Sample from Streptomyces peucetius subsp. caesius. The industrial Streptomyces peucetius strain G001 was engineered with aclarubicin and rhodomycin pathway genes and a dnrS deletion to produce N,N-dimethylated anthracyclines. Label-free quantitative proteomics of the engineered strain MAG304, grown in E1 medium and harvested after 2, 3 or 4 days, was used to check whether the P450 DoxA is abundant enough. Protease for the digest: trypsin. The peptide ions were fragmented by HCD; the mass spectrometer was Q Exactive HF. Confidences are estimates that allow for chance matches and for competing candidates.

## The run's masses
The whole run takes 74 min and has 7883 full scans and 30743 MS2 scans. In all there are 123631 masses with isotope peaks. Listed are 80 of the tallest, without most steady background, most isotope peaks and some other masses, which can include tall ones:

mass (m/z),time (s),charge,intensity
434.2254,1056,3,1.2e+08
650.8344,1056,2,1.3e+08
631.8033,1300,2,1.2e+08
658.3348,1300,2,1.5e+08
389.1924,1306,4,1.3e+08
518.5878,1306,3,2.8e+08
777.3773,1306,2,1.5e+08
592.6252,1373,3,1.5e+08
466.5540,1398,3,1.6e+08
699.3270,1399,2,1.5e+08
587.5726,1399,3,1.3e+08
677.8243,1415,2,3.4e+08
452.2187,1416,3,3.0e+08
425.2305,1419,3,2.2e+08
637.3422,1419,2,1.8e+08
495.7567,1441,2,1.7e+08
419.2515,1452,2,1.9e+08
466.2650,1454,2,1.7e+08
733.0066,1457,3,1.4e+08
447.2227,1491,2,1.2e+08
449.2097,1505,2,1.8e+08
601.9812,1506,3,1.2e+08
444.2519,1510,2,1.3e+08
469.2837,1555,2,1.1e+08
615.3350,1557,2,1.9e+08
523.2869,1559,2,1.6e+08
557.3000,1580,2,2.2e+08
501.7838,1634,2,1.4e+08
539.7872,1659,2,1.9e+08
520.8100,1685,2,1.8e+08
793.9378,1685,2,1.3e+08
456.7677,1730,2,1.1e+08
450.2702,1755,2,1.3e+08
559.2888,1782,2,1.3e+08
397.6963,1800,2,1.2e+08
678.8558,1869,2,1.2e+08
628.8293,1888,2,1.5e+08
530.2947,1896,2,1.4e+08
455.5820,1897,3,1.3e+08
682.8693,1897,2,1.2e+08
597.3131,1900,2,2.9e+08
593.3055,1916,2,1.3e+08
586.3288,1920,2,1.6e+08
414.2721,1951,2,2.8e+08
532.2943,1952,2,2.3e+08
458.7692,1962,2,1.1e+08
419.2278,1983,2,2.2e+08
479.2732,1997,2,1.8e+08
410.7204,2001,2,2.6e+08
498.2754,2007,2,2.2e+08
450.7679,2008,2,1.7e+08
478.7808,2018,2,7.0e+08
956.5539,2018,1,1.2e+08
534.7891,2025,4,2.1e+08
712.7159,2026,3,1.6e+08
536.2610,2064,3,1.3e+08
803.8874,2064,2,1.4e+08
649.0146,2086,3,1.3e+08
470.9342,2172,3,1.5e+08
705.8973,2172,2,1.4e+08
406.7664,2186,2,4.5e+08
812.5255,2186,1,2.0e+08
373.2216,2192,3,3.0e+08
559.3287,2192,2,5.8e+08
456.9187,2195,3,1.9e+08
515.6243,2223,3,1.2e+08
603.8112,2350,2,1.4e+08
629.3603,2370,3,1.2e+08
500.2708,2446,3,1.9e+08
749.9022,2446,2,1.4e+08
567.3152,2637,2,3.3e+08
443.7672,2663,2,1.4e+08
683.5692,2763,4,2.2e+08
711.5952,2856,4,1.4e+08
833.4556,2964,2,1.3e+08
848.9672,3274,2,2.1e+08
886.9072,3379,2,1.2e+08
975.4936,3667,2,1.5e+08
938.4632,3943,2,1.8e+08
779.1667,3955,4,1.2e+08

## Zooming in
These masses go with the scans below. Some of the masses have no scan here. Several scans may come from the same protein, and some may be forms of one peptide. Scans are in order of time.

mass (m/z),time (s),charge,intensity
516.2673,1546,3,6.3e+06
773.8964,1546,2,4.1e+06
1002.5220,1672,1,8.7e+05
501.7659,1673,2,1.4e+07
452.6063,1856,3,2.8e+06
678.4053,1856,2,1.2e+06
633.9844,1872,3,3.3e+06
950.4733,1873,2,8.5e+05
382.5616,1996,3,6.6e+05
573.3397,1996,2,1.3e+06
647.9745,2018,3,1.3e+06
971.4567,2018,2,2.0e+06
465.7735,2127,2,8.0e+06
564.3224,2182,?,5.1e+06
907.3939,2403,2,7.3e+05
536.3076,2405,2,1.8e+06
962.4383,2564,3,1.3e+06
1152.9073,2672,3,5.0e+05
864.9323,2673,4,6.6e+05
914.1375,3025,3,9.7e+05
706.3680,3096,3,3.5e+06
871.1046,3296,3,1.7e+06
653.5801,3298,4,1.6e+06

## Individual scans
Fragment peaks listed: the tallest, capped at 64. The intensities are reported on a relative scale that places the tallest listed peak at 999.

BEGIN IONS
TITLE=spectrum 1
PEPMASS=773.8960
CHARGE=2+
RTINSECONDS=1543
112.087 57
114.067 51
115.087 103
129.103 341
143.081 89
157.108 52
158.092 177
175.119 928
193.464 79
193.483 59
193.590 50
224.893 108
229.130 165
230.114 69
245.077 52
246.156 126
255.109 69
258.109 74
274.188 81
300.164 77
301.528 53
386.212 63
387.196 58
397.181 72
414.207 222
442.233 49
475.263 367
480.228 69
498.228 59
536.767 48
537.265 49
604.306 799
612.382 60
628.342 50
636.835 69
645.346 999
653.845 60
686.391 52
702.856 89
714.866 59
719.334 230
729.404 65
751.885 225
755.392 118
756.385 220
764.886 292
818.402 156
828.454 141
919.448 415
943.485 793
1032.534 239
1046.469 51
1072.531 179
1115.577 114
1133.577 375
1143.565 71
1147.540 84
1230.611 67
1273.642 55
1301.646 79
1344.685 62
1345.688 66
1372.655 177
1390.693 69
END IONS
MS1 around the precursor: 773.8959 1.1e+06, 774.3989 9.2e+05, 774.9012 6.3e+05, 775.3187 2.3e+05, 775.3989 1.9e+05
Putative peptide: AADRTLTVDEASAAR (99%)
Matched peaks: 112.087 (Imm-R-NH3); 115.087 (a2); 143.081 (b2); 157.108 (y1-H2O); 158.092 (y1-NH3); 175.119 (y1); 229.130 (y2-NH3); 230.114 (a3); 245.077 (int DE); 246.156 (y2); 258.109 (b3); 300.164 (y3-NH3); 386.212 (y4-H2O); 387.196 (y4-NH3); 397.181 (b4-NH3); 414.207 (b4); 475.263 (y5); 498.228 (b5-NH3); 536.767 (b10²⁺); 537.265 (b10²⁺ isotope); 604.306 (y6); 628.342 (b6); 636.835 (y12-NH3²⁺); 645.346 (y12²⁺); 702.856 (y13²⁺); 719.334 (y7); 764.886 (prec-H2O²⁺); 818.402 (y8); 828.454 (b8); 919.448 (y9); 943.485 (b9); 1032.534 (y10); 1072.531 (b10); 1115.577 (y11-H2O); 1133.577 (y11); 1143.565 (b11); 1273.642 (a13); 1301.646 (b13)

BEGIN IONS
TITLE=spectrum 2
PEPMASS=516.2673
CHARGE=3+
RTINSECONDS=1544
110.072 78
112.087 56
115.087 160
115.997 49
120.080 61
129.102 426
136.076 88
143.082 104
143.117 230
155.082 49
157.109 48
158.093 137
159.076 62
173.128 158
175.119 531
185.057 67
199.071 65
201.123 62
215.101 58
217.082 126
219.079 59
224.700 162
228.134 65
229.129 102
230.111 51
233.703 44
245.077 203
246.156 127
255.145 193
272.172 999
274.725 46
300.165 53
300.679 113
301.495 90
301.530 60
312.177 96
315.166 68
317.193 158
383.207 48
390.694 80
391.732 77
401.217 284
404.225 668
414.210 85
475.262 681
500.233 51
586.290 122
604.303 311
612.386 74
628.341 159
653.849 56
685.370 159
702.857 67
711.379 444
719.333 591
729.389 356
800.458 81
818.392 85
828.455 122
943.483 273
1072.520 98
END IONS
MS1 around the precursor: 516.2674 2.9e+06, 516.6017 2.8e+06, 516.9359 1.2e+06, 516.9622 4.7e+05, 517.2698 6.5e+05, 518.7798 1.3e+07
The same neutral mass as scan 1, in a different charge state and at about the same time. Recurring here: scan 1's b10, y1, y2, y5, y6, y7, y8 and y13²⁺.
Putative peptide: AADRTLTVDEASAAR (99%)
Matched peaks: 112.087 (Imm-R-NH3); 115.087 (a2); 143.082 (b2); 157.109 (y1-H2O); 158.093 (y1-NH3); 159.076 (int AS); 173.128 (int TV-CO); 175.119 (y1); 201.123 (int TV); 215.101 (int VD); 217.082 (int DE-CO); 229.129 (y2-NH3); 230.111 (a3); 245.077 (int DE); 246.156 (y2); 300.165 (y3-NH3); 317.193 (y3); 404.225 (y4); 414.210 (b4); 475.262 (y5); 586.290 (y6-H2O); 604.303 (y6); 628.341 (b6); 702.857 (y13²⁺); 711.379 (b7-H2O); 719.333 (y7); 729.389 (b7); 800.458 (a8); 818.392 (y8); 828.455 (b8); 943.483 (b9); 1072.520 (b10)

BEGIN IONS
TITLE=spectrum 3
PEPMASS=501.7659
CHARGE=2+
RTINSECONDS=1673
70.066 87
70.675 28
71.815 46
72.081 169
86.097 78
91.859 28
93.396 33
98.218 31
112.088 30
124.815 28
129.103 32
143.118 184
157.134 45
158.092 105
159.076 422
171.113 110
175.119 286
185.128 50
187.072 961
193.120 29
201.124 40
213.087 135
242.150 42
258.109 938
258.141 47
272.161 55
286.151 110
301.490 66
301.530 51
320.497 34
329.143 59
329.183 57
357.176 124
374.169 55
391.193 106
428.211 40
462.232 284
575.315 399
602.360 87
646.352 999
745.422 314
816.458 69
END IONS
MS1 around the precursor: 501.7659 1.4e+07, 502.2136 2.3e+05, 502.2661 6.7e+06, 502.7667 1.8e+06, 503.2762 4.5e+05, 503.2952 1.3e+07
Putative peptide: DAAVALASER (99%)
Matched peaks: 72.081 (Imm-V); 86.097 (Imm-L/I); 112.088 (Imm-R-NH3); 143.118 (int AV-CO); 157.134 (int AL-CO); 158.092 (y1-NH3); 159.076 (a2); 171.113 (int AV); 175.119 (y1); 185.128 (int AL); 187.072 (b2); 242.150 (int AAV); 258.109 (b3); 272.161 (int LAS); 286.151 (y2-H2O); 329.183 (a4); 357.176 (b4); 374.169 (y3-NH3); 391.193 (y3); 428.211 (b5); 462.232 (y4); 575.315 (y5); 646.352 (y6); 745.422 (y7); 816.458 (y8)

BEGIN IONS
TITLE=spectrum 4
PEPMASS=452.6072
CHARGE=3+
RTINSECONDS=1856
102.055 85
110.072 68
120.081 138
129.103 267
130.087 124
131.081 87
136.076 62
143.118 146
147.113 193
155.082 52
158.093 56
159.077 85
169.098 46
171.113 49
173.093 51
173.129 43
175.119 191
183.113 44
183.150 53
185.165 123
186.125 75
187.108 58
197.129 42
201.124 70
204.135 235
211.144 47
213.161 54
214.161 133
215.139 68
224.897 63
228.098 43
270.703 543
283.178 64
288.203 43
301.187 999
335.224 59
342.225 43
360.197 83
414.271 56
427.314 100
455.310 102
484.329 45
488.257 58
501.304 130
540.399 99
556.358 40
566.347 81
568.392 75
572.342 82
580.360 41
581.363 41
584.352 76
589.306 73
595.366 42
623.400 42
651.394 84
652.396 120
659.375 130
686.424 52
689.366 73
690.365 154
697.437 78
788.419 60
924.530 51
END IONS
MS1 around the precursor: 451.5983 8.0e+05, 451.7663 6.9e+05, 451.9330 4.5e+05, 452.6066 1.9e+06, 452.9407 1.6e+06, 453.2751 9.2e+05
Putative peptide: RKGLLESASLPGK (99%)
Matched peaks: 102.055 (Imm-E); 129.103 (y1-H2O); 130.087 (y1-NH3); 147.113 (y1); 186.125 (y2-H2O); 187.108 (y2-NH3); 204.135 (y2); 283.178 (y3-H2O); 301.187 (y3); 342.225 (b3); 414.271 (y4); 427.314 (a4); 455.310 (b4); 501.304 (y5); 540.399 (a5); 568.392 (b5); 572.342 (y6); 659.375 (y7); 697.437 (b6); 788.419 (y8); 924.530 (b9-H2O)
Probably mixed in: AARLPAALTQGQR, charge 3, m/z 451.60; its peaks: 175.119 (y1); 360.197 (y3); 488.257 (y4); 580.360 (b6); 589.306 (y5); 651.394 (b7)

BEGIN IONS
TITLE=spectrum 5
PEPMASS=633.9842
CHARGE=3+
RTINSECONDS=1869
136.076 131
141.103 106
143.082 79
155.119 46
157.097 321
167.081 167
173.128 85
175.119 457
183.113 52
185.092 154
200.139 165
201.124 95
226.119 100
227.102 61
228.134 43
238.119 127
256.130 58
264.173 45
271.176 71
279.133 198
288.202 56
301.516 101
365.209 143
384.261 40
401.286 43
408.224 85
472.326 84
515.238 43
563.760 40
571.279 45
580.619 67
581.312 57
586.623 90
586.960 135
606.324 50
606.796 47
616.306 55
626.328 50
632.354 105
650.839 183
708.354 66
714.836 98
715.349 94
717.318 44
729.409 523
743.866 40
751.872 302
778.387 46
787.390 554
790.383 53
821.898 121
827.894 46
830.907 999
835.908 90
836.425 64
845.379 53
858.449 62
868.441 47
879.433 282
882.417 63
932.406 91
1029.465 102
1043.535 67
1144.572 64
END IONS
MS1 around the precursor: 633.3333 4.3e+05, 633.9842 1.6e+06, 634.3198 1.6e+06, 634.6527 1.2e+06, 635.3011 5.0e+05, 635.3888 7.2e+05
Putative peptide: AAPSASDRTGQEPC(+57.02)AILR (99%)
Matched peaks: 143.082 (b2); 157.097 (int PS-CO); 167.081 (int PS-H2O); 175.119 (y1); 185.092 (int PS); 227.102 (int EP); 238.119 (int APS-H2O); 256.130 (int APS); 271.176 (y2-NH3); 288.202 (y2); 365.209 (y6²⁺); 384.261 (y3-NH3); 401.286 (y3); 472.326 (y4); 586.623 (y16³⁺); 586.960 (y16³⁺ isotope); 632.354 (y5); 650.839 (y11²⁺); 708.354 (y12²⁺); 729.409 (y6); 751.872 (y13²⁺); 778.387 (y14-H2O²⁺); 787.390 (y14²⁺); 821.898 (y15-H2O²⁺); 830.907 (y15²⁺); 858.449 (y7); 879.433 (y16²⁺); 1043.535 (y9); 1144.572 (y10)

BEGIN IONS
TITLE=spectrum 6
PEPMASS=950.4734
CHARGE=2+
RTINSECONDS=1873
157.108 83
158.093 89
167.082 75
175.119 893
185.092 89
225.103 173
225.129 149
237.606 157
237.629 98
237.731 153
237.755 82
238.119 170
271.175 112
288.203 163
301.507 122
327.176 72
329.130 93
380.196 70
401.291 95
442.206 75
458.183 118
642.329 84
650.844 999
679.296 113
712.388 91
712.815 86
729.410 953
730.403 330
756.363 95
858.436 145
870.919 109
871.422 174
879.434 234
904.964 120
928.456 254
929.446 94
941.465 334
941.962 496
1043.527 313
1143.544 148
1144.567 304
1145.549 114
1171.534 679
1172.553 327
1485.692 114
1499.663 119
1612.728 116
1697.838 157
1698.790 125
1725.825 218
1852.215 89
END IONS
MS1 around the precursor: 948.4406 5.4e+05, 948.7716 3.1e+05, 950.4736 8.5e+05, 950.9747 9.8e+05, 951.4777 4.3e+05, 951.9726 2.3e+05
Same neutral mass as scan 5, at another charge and at about the same time. Recurring here: scan 5's y1, y2, y3, y6, y9, y10, y11²⁺ and y16²⁺.
Putative peptide: AAPSASDRTGQEPC(+57.02)AILR (99%)
Matched peaks: 157.108 (y1-H2O); 158.093 (y1-NH3); 167.082 (int PS-H2O); 175.119 (y1); 185.092 (int PS); 271.175 (y2-NH3); 288.203 (y2); 329.130 (int PC(+57.02)A); 380.196 (b5-H2O); 401.291 (y3); 642.329 (y11-NH3²⁺); 650.844 (y11²⁺); 712.388 (y6-NH3); 729.410 (y6); 756.363 (b8); 870.919 (y16-NH3²⁺); 871.422 (y16-NH3²⁺ isotope); 879.434 (y16²⁺); 941.465 (prec-H2O²⁺); 941.962 (prec-NH3²⁺); 1043.527 (y9); 1143.544 (a12); 1144.567 (y10); 1171.534 (b12); 1499.663 (b15); 1612.728 (b16); 1697.838 (a17); 1725.825 (b17)

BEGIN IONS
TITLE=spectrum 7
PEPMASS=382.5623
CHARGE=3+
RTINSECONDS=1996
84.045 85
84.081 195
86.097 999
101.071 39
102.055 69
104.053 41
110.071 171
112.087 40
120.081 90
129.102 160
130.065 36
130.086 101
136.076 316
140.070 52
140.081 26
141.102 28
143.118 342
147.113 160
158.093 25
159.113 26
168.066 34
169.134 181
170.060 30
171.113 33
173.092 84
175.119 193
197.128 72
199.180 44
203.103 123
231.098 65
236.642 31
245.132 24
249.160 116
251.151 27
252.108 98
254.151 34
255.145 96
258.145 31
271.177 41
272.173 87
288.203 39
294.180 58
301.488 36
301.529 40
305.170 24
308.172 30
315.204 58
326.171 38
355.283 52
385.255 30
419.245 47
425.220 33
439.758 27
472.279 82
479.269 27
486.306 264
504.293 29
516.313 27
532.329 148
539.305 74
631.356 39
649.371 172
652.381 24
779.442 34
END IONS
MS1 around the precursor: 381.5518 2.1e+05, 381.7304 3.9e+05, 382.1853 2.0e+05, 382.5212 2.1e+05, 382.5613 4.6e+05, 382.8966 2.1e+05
Putative peptide: GIPVGIHPVEK (99%)
Matched peaks: 84.045 (Imm-E-H2O); 84.081 (Imm-K-NH3); 86.097 (Imm-L/I); 102.055 (Imm-E); 110.071 (Imm-H); 129.102 (y1-H2O); 130.086 (y1-NH3); 143.118 (a2); 147.113 (y1); 171.113 (b2); 236.642 (y4²⁺); 254.151 (int PVG); 258.145 (y2-H2O); 305.170 (y5²⁺); 308.172 (int GIH); 326.171 (int PVE); 439.758 (y8²⁺); 472.279 (y4); 504.293 (int PVGIH); 779.442 (y7)

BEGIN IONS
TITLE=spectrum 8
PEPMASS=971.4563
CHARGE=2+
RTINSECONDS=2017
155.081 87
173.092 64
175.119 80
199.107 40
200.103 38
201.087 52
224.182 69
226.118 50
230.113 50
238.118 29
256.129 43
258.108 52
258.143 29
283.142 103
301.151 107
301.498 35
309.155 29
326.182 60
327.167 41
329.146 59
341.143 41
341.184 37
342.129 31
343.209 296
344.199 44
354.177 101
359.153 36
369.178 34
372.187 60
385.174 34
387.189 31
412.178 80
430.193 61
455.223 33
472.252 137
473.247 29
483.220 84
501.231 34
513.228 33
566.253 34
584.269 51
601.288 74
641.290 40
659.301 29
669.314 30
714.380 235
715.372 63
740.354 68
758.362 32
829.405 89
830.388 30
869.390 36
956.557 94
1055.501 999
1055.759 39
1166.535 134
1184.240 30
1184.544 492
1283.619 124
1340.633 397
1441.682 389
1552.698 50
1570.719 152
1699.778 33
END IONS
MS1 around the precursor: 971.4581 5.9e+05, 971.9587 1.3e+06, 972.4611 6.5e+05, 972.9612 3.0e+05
Putative peptide: ATAGAETGVEPEDIEEPAR (99%)
Matched peaks: 155.081 (b2-H2O); 173.092 (b2); 175.119 (y1); 200.103 (int AGA); 201.087 (int AE); 226.118 (b3-H2O); 230.113 (int TAG); 258.108 (int GAE); 258.143 (int TGV); 283.142 (b4-H2O); 301.151 (b4); 326.182 (y3-NH3); 329.146 (int AGAE); 342.129 (int PED); 343.209 (y3); 354.177 (b5-H2O); 372.187 (b5); 387.189 (int ETGV); 455.223 (y4-NH3); 472.252 (y4); 483.220 (b6-H2O); 501.231 (b6); 584.269 (b7-H2O); 601.288 (y5); 641.290 (b8-H2O); 659.301 (b8); 714.380 (y6); 740.354 (b9-H2O); 758.362 (b9); 829.405 (y7); 1055.501 (y9); 1166.535 (y10-H2O); 1184.544 (y10); 1283.619 (y11); 1340.633 (y12); 1441.682 (y13); 1570.719 (y14)

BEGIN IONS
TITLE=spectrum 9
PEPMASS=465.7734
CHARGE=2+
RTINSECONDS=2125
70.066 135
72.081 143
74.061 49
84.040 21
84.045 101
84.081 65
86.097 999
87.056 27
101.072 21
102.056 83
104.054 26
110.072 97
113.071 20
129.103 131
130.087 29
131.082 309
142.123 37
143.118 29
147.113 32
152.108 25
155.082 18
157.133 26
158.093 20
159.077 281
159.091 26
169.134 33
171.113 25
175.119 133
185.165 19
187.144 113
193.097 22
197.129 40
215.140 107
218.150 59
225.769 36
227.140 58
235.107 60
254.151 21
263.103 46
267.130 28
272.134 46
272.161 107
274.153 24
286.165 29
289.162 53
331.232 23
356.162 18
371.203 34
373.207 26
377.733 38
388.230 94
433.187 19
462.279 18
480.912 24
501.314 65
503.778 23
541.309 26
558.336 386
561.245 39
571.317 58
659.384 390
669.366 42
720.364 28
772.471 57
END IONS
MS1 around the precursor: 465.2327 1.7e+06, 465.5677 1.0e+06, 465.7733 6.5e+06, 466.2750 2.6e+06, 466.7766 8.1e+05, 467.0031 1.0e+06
Putative peptide: SALTGLVNR (99%)
Matched peaks: 72.081 (Imm-V); 74.061 (Imm-T); 86.097 (Imm-L/I); 87.056 (Imm-N); 131.082 (a2); 143.118 (int GL-CO); 158.093 (y1-NH3); 159.077 (b2); 171.113 (int GL); 175.119 (y1); 187.144 (int LT-CO); 197.129 (int LT-H2O); 215.140 (int LT); 254.151 (b3-H2O); 272.134 (y2-NH3); 272.161 (b3); 289.162 (y2); 371.203 (y3-NH3); 373.207 (b4); 377.733 (y7-H2O²⁺); 388.230 (y3); 501.314 (y4); 541.309 (y5-NH3); 558.336 (y5); 659.384 (y6); 772.471 (y7)

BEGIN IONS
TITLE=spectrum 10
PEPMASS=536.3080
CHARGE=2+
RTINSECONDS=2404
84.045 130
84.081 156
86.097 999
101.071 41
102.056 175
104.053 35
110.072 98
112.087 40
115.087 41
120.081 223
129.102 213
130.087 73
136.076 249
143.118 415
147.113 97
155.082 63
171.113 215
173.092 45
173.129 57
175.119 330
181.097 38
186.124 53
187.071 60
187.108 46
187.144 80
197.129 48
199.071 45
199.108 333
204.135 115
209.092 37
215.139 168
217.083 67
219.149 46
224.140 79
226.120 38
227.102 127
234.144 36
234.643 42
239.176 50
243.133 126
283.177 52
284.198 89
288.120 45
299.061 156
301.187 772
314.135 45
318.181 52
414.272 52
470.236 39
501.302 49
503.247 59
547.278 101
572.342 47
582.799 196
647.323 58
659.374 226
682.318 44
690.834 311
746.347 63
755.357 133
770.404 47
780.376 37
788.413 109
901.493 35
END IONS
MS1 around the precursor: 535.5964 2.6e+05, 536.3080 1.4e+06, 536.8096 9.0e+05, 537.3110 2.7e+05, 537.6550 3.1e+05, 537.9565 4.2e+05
Relative to scan 4, the neutral mass is about 284.20 Da lighter. Shared peaks include scan 4's y1, y2, y3, y4, y5, y6, y7 and y8. Moved by the same mass: that scan's b4 to 171.113 (b2 here), b5 to 284.198 (b3 here).
Putative peptide: GLLESASLPGK (99%)
Matched peaks: 84.045 (Imm-E-H2O); 84.081 (Imm-K-NH3); 86.097 (Imm-L/I); 102.056 (Imm-E); 129.102 (y1-H2O); 130.087 (y1-NH3); 143.118 (a2); 147.113 (y1); 155.082 (int PG); 171.113 (b2); 186.124 (y2-H2O); 187.108 (y2-NH3); 199.071 (int ES-H2O); 204.135 (y2); 215.139 (int LE-CO); 217.083 (int ES); 243.133 (int LE); 283.177 (y3-H2O); 284.198 (b3); 288.120 (int ESA); 301.187 (y3); 414.272 (y4); 501.302 (y5); 572.342 (y6); 659.374 (y7); 770.404 (y8-H2O); 788.413 (y8); 901.493 (y9)

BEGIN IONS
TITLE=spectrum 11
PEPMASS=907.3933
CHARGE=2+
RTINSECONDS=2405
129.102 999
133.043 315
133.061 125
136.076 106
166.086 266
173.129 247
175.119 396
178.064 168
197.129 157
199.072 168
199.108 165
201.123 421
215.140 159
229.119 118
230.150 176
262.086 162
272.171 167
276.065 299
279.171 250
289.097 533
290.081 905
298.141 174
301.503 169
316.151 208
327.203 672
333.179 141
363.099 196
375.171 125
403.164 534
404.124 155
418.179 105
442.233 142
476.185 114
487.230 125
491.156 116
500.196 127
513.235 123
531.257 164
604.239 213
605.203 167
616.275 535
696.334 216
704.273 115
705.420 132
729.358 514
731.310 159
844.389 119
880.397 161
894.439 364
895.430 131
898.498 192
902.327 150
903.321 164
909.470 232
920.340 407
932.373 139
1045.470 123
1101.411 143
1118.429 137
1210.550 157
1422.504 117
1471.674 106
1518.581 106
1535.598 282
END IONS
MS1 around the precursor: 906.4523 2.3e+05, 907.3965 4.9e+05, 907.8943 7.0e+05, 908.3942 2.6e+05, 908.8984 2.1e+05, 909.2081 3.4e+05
Putative peptide: LSDC(+57.02)QSNDPTKC(+57.02)EIF (99%)
Matched peaks: 133.043 (Imm-C(cam)); 166.086 (y1); 173.129 (a2); 201.123 (b2); 279.171 (y2); 298.141 (b3-H2O); 316.151 (b3); 327.203 (int PTK); 363.099 (int SDC(+57.02)); 403.164 (int C(+57.02)EI); 404.124 (int DC(+57.02)Q); 442.233 (int DPTK); 476.185 (b4); 487.230 (int PTKC(+57.02)); 491.156 (int SDC(+57.02)Q); 531.257 (int KC(+57.02)EI); 604.239 (b5); 616.275 (int PTKC(+57.02)E); 696.334 (y5); 729.358 (int PTKC(+57.02)EI); 894.439 (y7); 902.327 (b8-H2O); 903.321 (b8-NH3); 920.340 (b8); 1101.411 (b10-NH3); 1118.429 (b10); 1210.550 (y10); 1518.581 (b13-NH3); 1535.598 (b13)

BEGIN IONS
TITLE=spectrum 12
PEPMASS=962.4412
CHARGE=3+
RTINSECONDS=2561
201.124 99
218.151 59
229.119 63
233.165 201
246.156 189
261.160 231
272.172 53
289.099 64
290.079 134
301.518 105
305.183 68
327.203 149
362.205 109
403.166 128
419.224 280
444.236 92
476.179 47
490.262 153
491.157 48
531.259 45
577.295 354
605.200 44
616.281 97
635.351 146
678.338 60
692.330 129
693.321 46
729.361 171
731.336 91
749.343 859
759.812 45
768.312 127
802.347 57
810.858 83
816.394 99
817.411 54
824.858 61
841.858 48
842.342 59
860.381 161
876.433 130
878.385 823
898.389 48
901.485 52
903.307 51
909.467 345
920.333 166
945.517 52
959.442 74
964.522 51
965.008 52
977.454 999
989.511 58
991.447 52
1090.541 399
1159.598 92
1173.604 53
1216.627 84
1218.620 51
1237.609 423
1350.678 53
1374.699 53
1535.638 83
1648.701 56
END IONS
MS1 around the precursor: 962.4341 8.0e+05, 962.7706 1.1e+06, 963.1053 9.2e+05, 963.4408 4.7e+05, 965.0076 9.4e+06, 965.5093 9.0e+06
Relative to scan 11, the neutral mass is about 1071.53 Da heavier. Shared peaks include scan 11's b2, b4 and b8. Moved by the same mass: scan 11's y1 to 1237.609 (y13 here), y2 to 1350.678 (y14 here).
Putative peptide: LSDC(+57.02)QSNDPTKC(+57.02)EIFIVEGDSAGGSAK (99%)
Matched peaks: 201.124 (b2); 218.151 (y2); 229.119 (int VE); 233.165 (int IF-CO); 261.160 (int IF); 289.099 (int C(+57.02)Q); 290.079 (int C(+57.02)E); 305.183 (y3); 327.203 (int PTK); 362.205 (y4); 403.166 (int C(+57.02)EI); 419.224 (y5); 476.179 (b4); 490.262 (y6); 491.157 (int SDC(+57.02)Q); 531.259 (int KC(+57.02)EI); 577.295 (y7); 616.281 (int PTKC(+57.02)E); 692.330 (y8); 729.361 (int PTKC(+57.02)EI); 731.336 (y9-H2O); 749.343 (y9); 768.312 (b13²⁺); 824.858 (b14²⁺); 860.381 (y10-H2O); 878.385 (y10); 898.389 (b15²⁺); 903.307 (b8-NH3); 920.333 (b8); 959.442 (y11-H2O); 977.454 (y11); 1090.541 (y12); 1237.609 (y13); 1350.678 (y14); 1535.638 (b13); 1648.701 (b14)

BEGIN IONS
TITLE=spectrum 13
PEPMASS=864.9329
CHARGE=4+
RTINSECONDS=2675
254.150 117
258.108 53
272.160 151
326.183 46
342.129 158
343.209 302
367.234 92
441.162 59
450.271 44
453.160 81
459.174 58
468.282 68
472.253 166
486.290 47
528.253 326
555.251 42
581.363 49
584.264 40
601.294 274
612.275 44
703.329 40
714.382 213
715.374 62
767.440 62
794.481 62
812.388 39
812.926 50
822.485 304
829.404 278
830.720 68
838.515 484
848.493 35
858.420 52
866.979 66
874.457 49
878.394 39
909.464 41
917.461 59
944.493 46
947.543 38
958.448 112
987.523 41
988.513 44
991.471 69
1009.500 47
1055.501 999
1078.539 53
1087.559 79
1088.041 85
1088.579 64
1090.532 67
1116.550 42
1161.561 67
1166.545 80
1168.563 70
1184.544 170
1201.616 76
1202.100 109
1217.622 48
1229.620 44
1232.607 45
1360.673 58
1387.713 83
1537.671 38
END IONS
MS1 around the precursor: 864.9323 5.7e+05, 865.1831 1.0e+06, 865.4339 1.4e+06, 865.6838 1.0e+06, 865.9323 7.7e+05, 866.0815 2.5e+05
Compared with scan 8, this peptide measures about 1514.80 Da heavier. The peaks in common include scan 8's y3, y4, y5, y6, y7, y9 and y10.
Putative peptide: GLTLTLTDERESAKATAGAETGVEPEDIEEPAR (90%)
Matched peaks: 254.150 (b3-H2O); 258.108 (int GAE); 272.160 (b3); 326.183 (y3-NH3); 342.129 (int PED); 343.209 (y3); 367.234 (b4-H2O); 468.282 (b5-H2O); 472.253 (y4); 486.290 (b5); 528.253 (y9²⁺); 581.363 (b6-H2O); 584.264 (y5-NH3); 601.294 (y5); 714.382 (y6); 812.388 (y7-NH3); 829.404 (y7); 944.493 (b9); 958.448 (y8); 1055.501 (y9); 1078.539 (b22-H2O²⁺); 1087.559 (b22²⁺); 1166.545 (y10-H2O); 1184.544 (y10); 1201.616 (b24²⁺); 1229.620 (b11); 1387.713 (b13)

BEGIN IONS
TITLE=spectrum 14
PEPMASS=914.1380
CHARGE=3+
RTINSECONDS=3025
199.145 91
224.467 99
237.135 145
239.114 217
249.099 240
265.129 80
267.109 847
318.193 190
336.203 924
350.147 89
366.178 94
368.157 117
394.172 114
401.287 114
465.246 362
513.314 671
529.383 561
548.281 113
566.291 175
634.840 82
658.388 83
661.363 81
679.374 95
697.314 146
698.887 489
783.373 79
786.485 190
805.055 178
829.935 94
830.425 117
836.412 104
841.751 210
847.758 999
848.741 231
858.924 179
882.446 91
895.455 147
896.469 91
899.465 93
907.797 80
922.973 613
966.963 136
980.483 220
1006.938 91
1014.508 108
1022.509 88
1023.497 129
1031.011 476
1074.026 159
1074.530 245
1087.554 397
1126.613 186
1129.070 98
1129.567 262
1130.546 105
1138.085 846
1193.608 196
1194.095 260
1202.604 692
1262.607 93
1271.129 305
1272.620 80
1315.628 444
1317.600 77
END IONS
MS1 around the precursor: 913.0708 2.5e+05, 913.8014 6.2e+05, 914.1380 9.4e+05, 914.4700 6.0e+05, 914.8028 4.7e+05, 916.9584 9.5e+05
Putative peptide: VVHETLTDWFDRNPNEAADIIRK picked at isotope +1 (99%)
Matched peaks: 199.145 (b2); 237.135 (int VH); 239.114 (int HE-CO); 249.099 (int HE-H2O); 267.109 (int HE); 318.193 (b3-H2O); 336.203 (b3); 350.147 (int HET-H2O); 366.178 (int VHE); 368.157 (int HET); 465.246 (b4); 529.383 (y4); 548.281 (b5-H2O); 566.291 (b5); 661.363 (b6-H2O); 679.374 (b6); 698.887 (y12²⁺); 786.485 (y7); 829.935 (y14²⁺); 847.758 (y21³⁺); 895.455 (b8); 907.797 (prec-H2O³⁺); 922.973 (y15²⁺); 980.483 (y16²⁺); 1022.509 (y17-NH3²⁺); 1031.011 (y17²⁺); 1087.554 (y18²⁺); 1126.613 (y10); 1129.070 (y19-H2O²⁺); 1129.567 (y19-NH3²⁺); 1138.085 (y19²⁺); 1194.095 (y20-NH3²⁺); 1202.604 (y20²⁺); 1262.607 (y21-NH3²⁺); 1271.129 (y21²⁺)

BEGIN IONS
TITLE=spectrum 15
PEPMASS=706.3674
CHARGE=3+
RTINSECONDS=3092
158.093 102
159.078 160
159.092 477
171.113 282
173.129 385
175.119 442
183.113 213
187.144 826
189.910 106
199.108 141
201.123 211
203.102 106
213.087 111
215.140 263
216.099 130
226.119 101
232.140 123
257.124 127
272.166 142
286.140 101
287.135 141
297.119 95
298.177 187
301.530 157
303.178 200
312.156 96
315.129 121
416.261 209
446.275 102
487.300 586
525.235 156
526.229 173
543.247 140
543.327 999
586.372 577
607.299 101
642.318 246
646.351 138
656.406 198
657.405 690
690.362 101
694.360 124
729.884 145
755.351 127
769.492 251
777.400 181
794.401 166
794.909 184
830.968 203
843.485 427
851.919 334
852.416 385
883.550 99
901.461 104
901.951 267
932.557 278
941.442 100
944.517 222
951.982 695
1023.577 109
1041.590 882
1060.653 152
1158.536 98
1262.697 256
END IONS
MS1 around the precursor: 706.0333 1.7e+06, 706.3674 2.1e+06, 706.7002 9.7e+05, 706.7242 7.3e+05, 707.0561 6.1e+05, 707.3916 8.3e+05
Putative peptide: TLTVDEASAARDAAVALASER (90%)
Matched peaks: 158.093 (y1-NH3); 175.119 (y1); 187.144 (a2); 215.140 (b2); 287.135 (y2-NH3); 298.177 (b3-H2O); 607.299 (b12-NH3²⁺); 642.318 (b13-H2O²⁺); 646.351 (y6); 694.360 (y14²⁺); 729.884 (y15²⁺); 794.401 (y16²⁺); 794.909 (y16²⁺ isotope); 851.919 (y17²⁺); 852.416 (y17²⁺ isotope); 901.461 (y18²⁺); 941.442 (b10-H2O); 951.982 (y19²⁺)

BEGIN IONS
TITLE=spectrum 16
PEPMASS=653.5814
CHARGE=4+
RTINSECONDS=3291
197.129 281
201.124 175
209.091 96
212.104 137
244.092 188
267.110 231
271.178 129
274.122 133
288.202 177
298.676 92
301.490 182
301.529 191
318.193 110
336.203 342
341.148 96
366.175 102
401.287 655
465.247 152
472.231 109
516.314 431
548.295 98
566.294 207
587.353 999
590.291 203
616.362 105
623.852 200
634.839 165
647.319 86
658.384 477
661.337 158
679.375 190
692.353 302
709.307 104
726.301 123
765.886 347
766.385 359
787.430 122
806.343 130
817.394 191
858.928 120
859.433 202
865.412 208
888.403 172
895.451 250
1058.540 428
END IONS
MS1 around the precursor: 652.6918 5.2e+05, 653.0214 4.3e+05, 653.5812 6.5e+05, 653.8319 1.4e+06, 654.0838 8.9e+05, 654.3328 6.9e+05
Putative peptide: VVHETLTDWFDRNPNEAADIIR (99%)
Matched peaks: 212.104 (int NP); 244.092 (int NE); 267.110 (int HE); 271.178 (y2-NH3); 288.202 (y2); 318.193 (b3-H2O); 336.203 (b3); 341.148 (int PNE); 366.175 (int VHE); 401.287 (y3); 465.247 (b4); 516.314 (y4); 566.294 (b5); 587.353 (y5); 634.839 (y11²⁺); 658.384 (y6); 679.375 (b6); 692.353 (y12²⁺); 765.886 (y13²⁺); 766.385 (y13²⁺ isotope); 787.430 (y7); 858.928 (y14²⁺); 859.433 (y14²⁺ isotope); 895.451 (b8)

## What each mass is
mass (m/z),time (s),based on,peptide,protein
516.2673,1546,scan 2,AADRTLTVDEASAAR,pheT
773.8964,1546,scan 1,AADRTLTVDEASAAR,pheT
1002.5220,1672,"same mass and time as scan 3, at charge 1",DAAVALASER,pheT
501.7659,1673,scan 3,DAAVALASER,pheT
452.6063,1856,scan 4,RKGLLESASLPGK,gyrB
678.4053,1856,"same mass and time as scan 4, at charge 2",RKGLLESASLPGK,gyrB
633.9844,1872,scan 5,AAPSASDRTGQEPC(+57.02)AILR,-
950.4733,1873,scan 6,AAPSASDRTGQEPC(+57.02)AILR,-
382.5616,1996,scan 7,GIPVGIHPVEK,gyrB
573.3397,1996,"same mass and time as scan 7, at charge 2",GIPVGIHPVEK,gyrB
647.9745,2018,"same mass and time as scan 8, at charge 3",ATAGAETGVEPEDIEEPAR,a variant or close relative of gyrB
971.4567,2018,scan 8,ATAGAETGVEPEDIEEPAR,a variant or close relative of gyrB
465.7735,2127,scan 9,SALTGLVNR,gyrB
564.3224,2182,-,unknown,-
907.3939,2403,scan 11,LSDC(+57.02)QSNDPTKC(+57.02)EIF,gyrB
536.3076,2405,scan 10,GLLESASLPGK,gyrB
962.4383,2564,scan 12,LSDC(+57.02)QSNDPTKC(+57.02)EIFIVEGDSAGGSAK,gyrB
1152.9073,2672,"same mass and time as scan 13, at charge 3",GLTLTLTDERESAKATAGAETGVEPEDIEEPAR,a variant or close relative of gyrB
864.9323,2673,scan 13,GLTLTLTDERESAKATAGAETGVEPEDIEEPAR,a variant or close relative of gyrB
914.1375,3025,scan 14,VVHETLTDWFDRNPNEAADIIRK picked at isotope +1,gyrB
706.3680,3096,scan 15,TLTVDEASAARDAAVALASER,pheT
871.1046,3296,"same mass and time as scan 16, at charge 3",VVHETLTDWFDRNPNEAADIIR,gyrB
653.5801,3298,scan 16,VVHETLTDWFDRNPNEAADIIR,gyrB

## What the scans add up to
- Scans 1, 2, 3 and 15: 3 peptides of Phenylalanine--tRNA ligase beta subunit (pheT, A0ABY6I5A8). These scans cover residues 805-829 of its 837 residues.
- Scans 4, 7, 8, 9, 10, 11, 12, 13, 14 and 16: 10 peptides of DNA gyrase subunit B (gyrB, A0ABY6II57) or of its close relatives.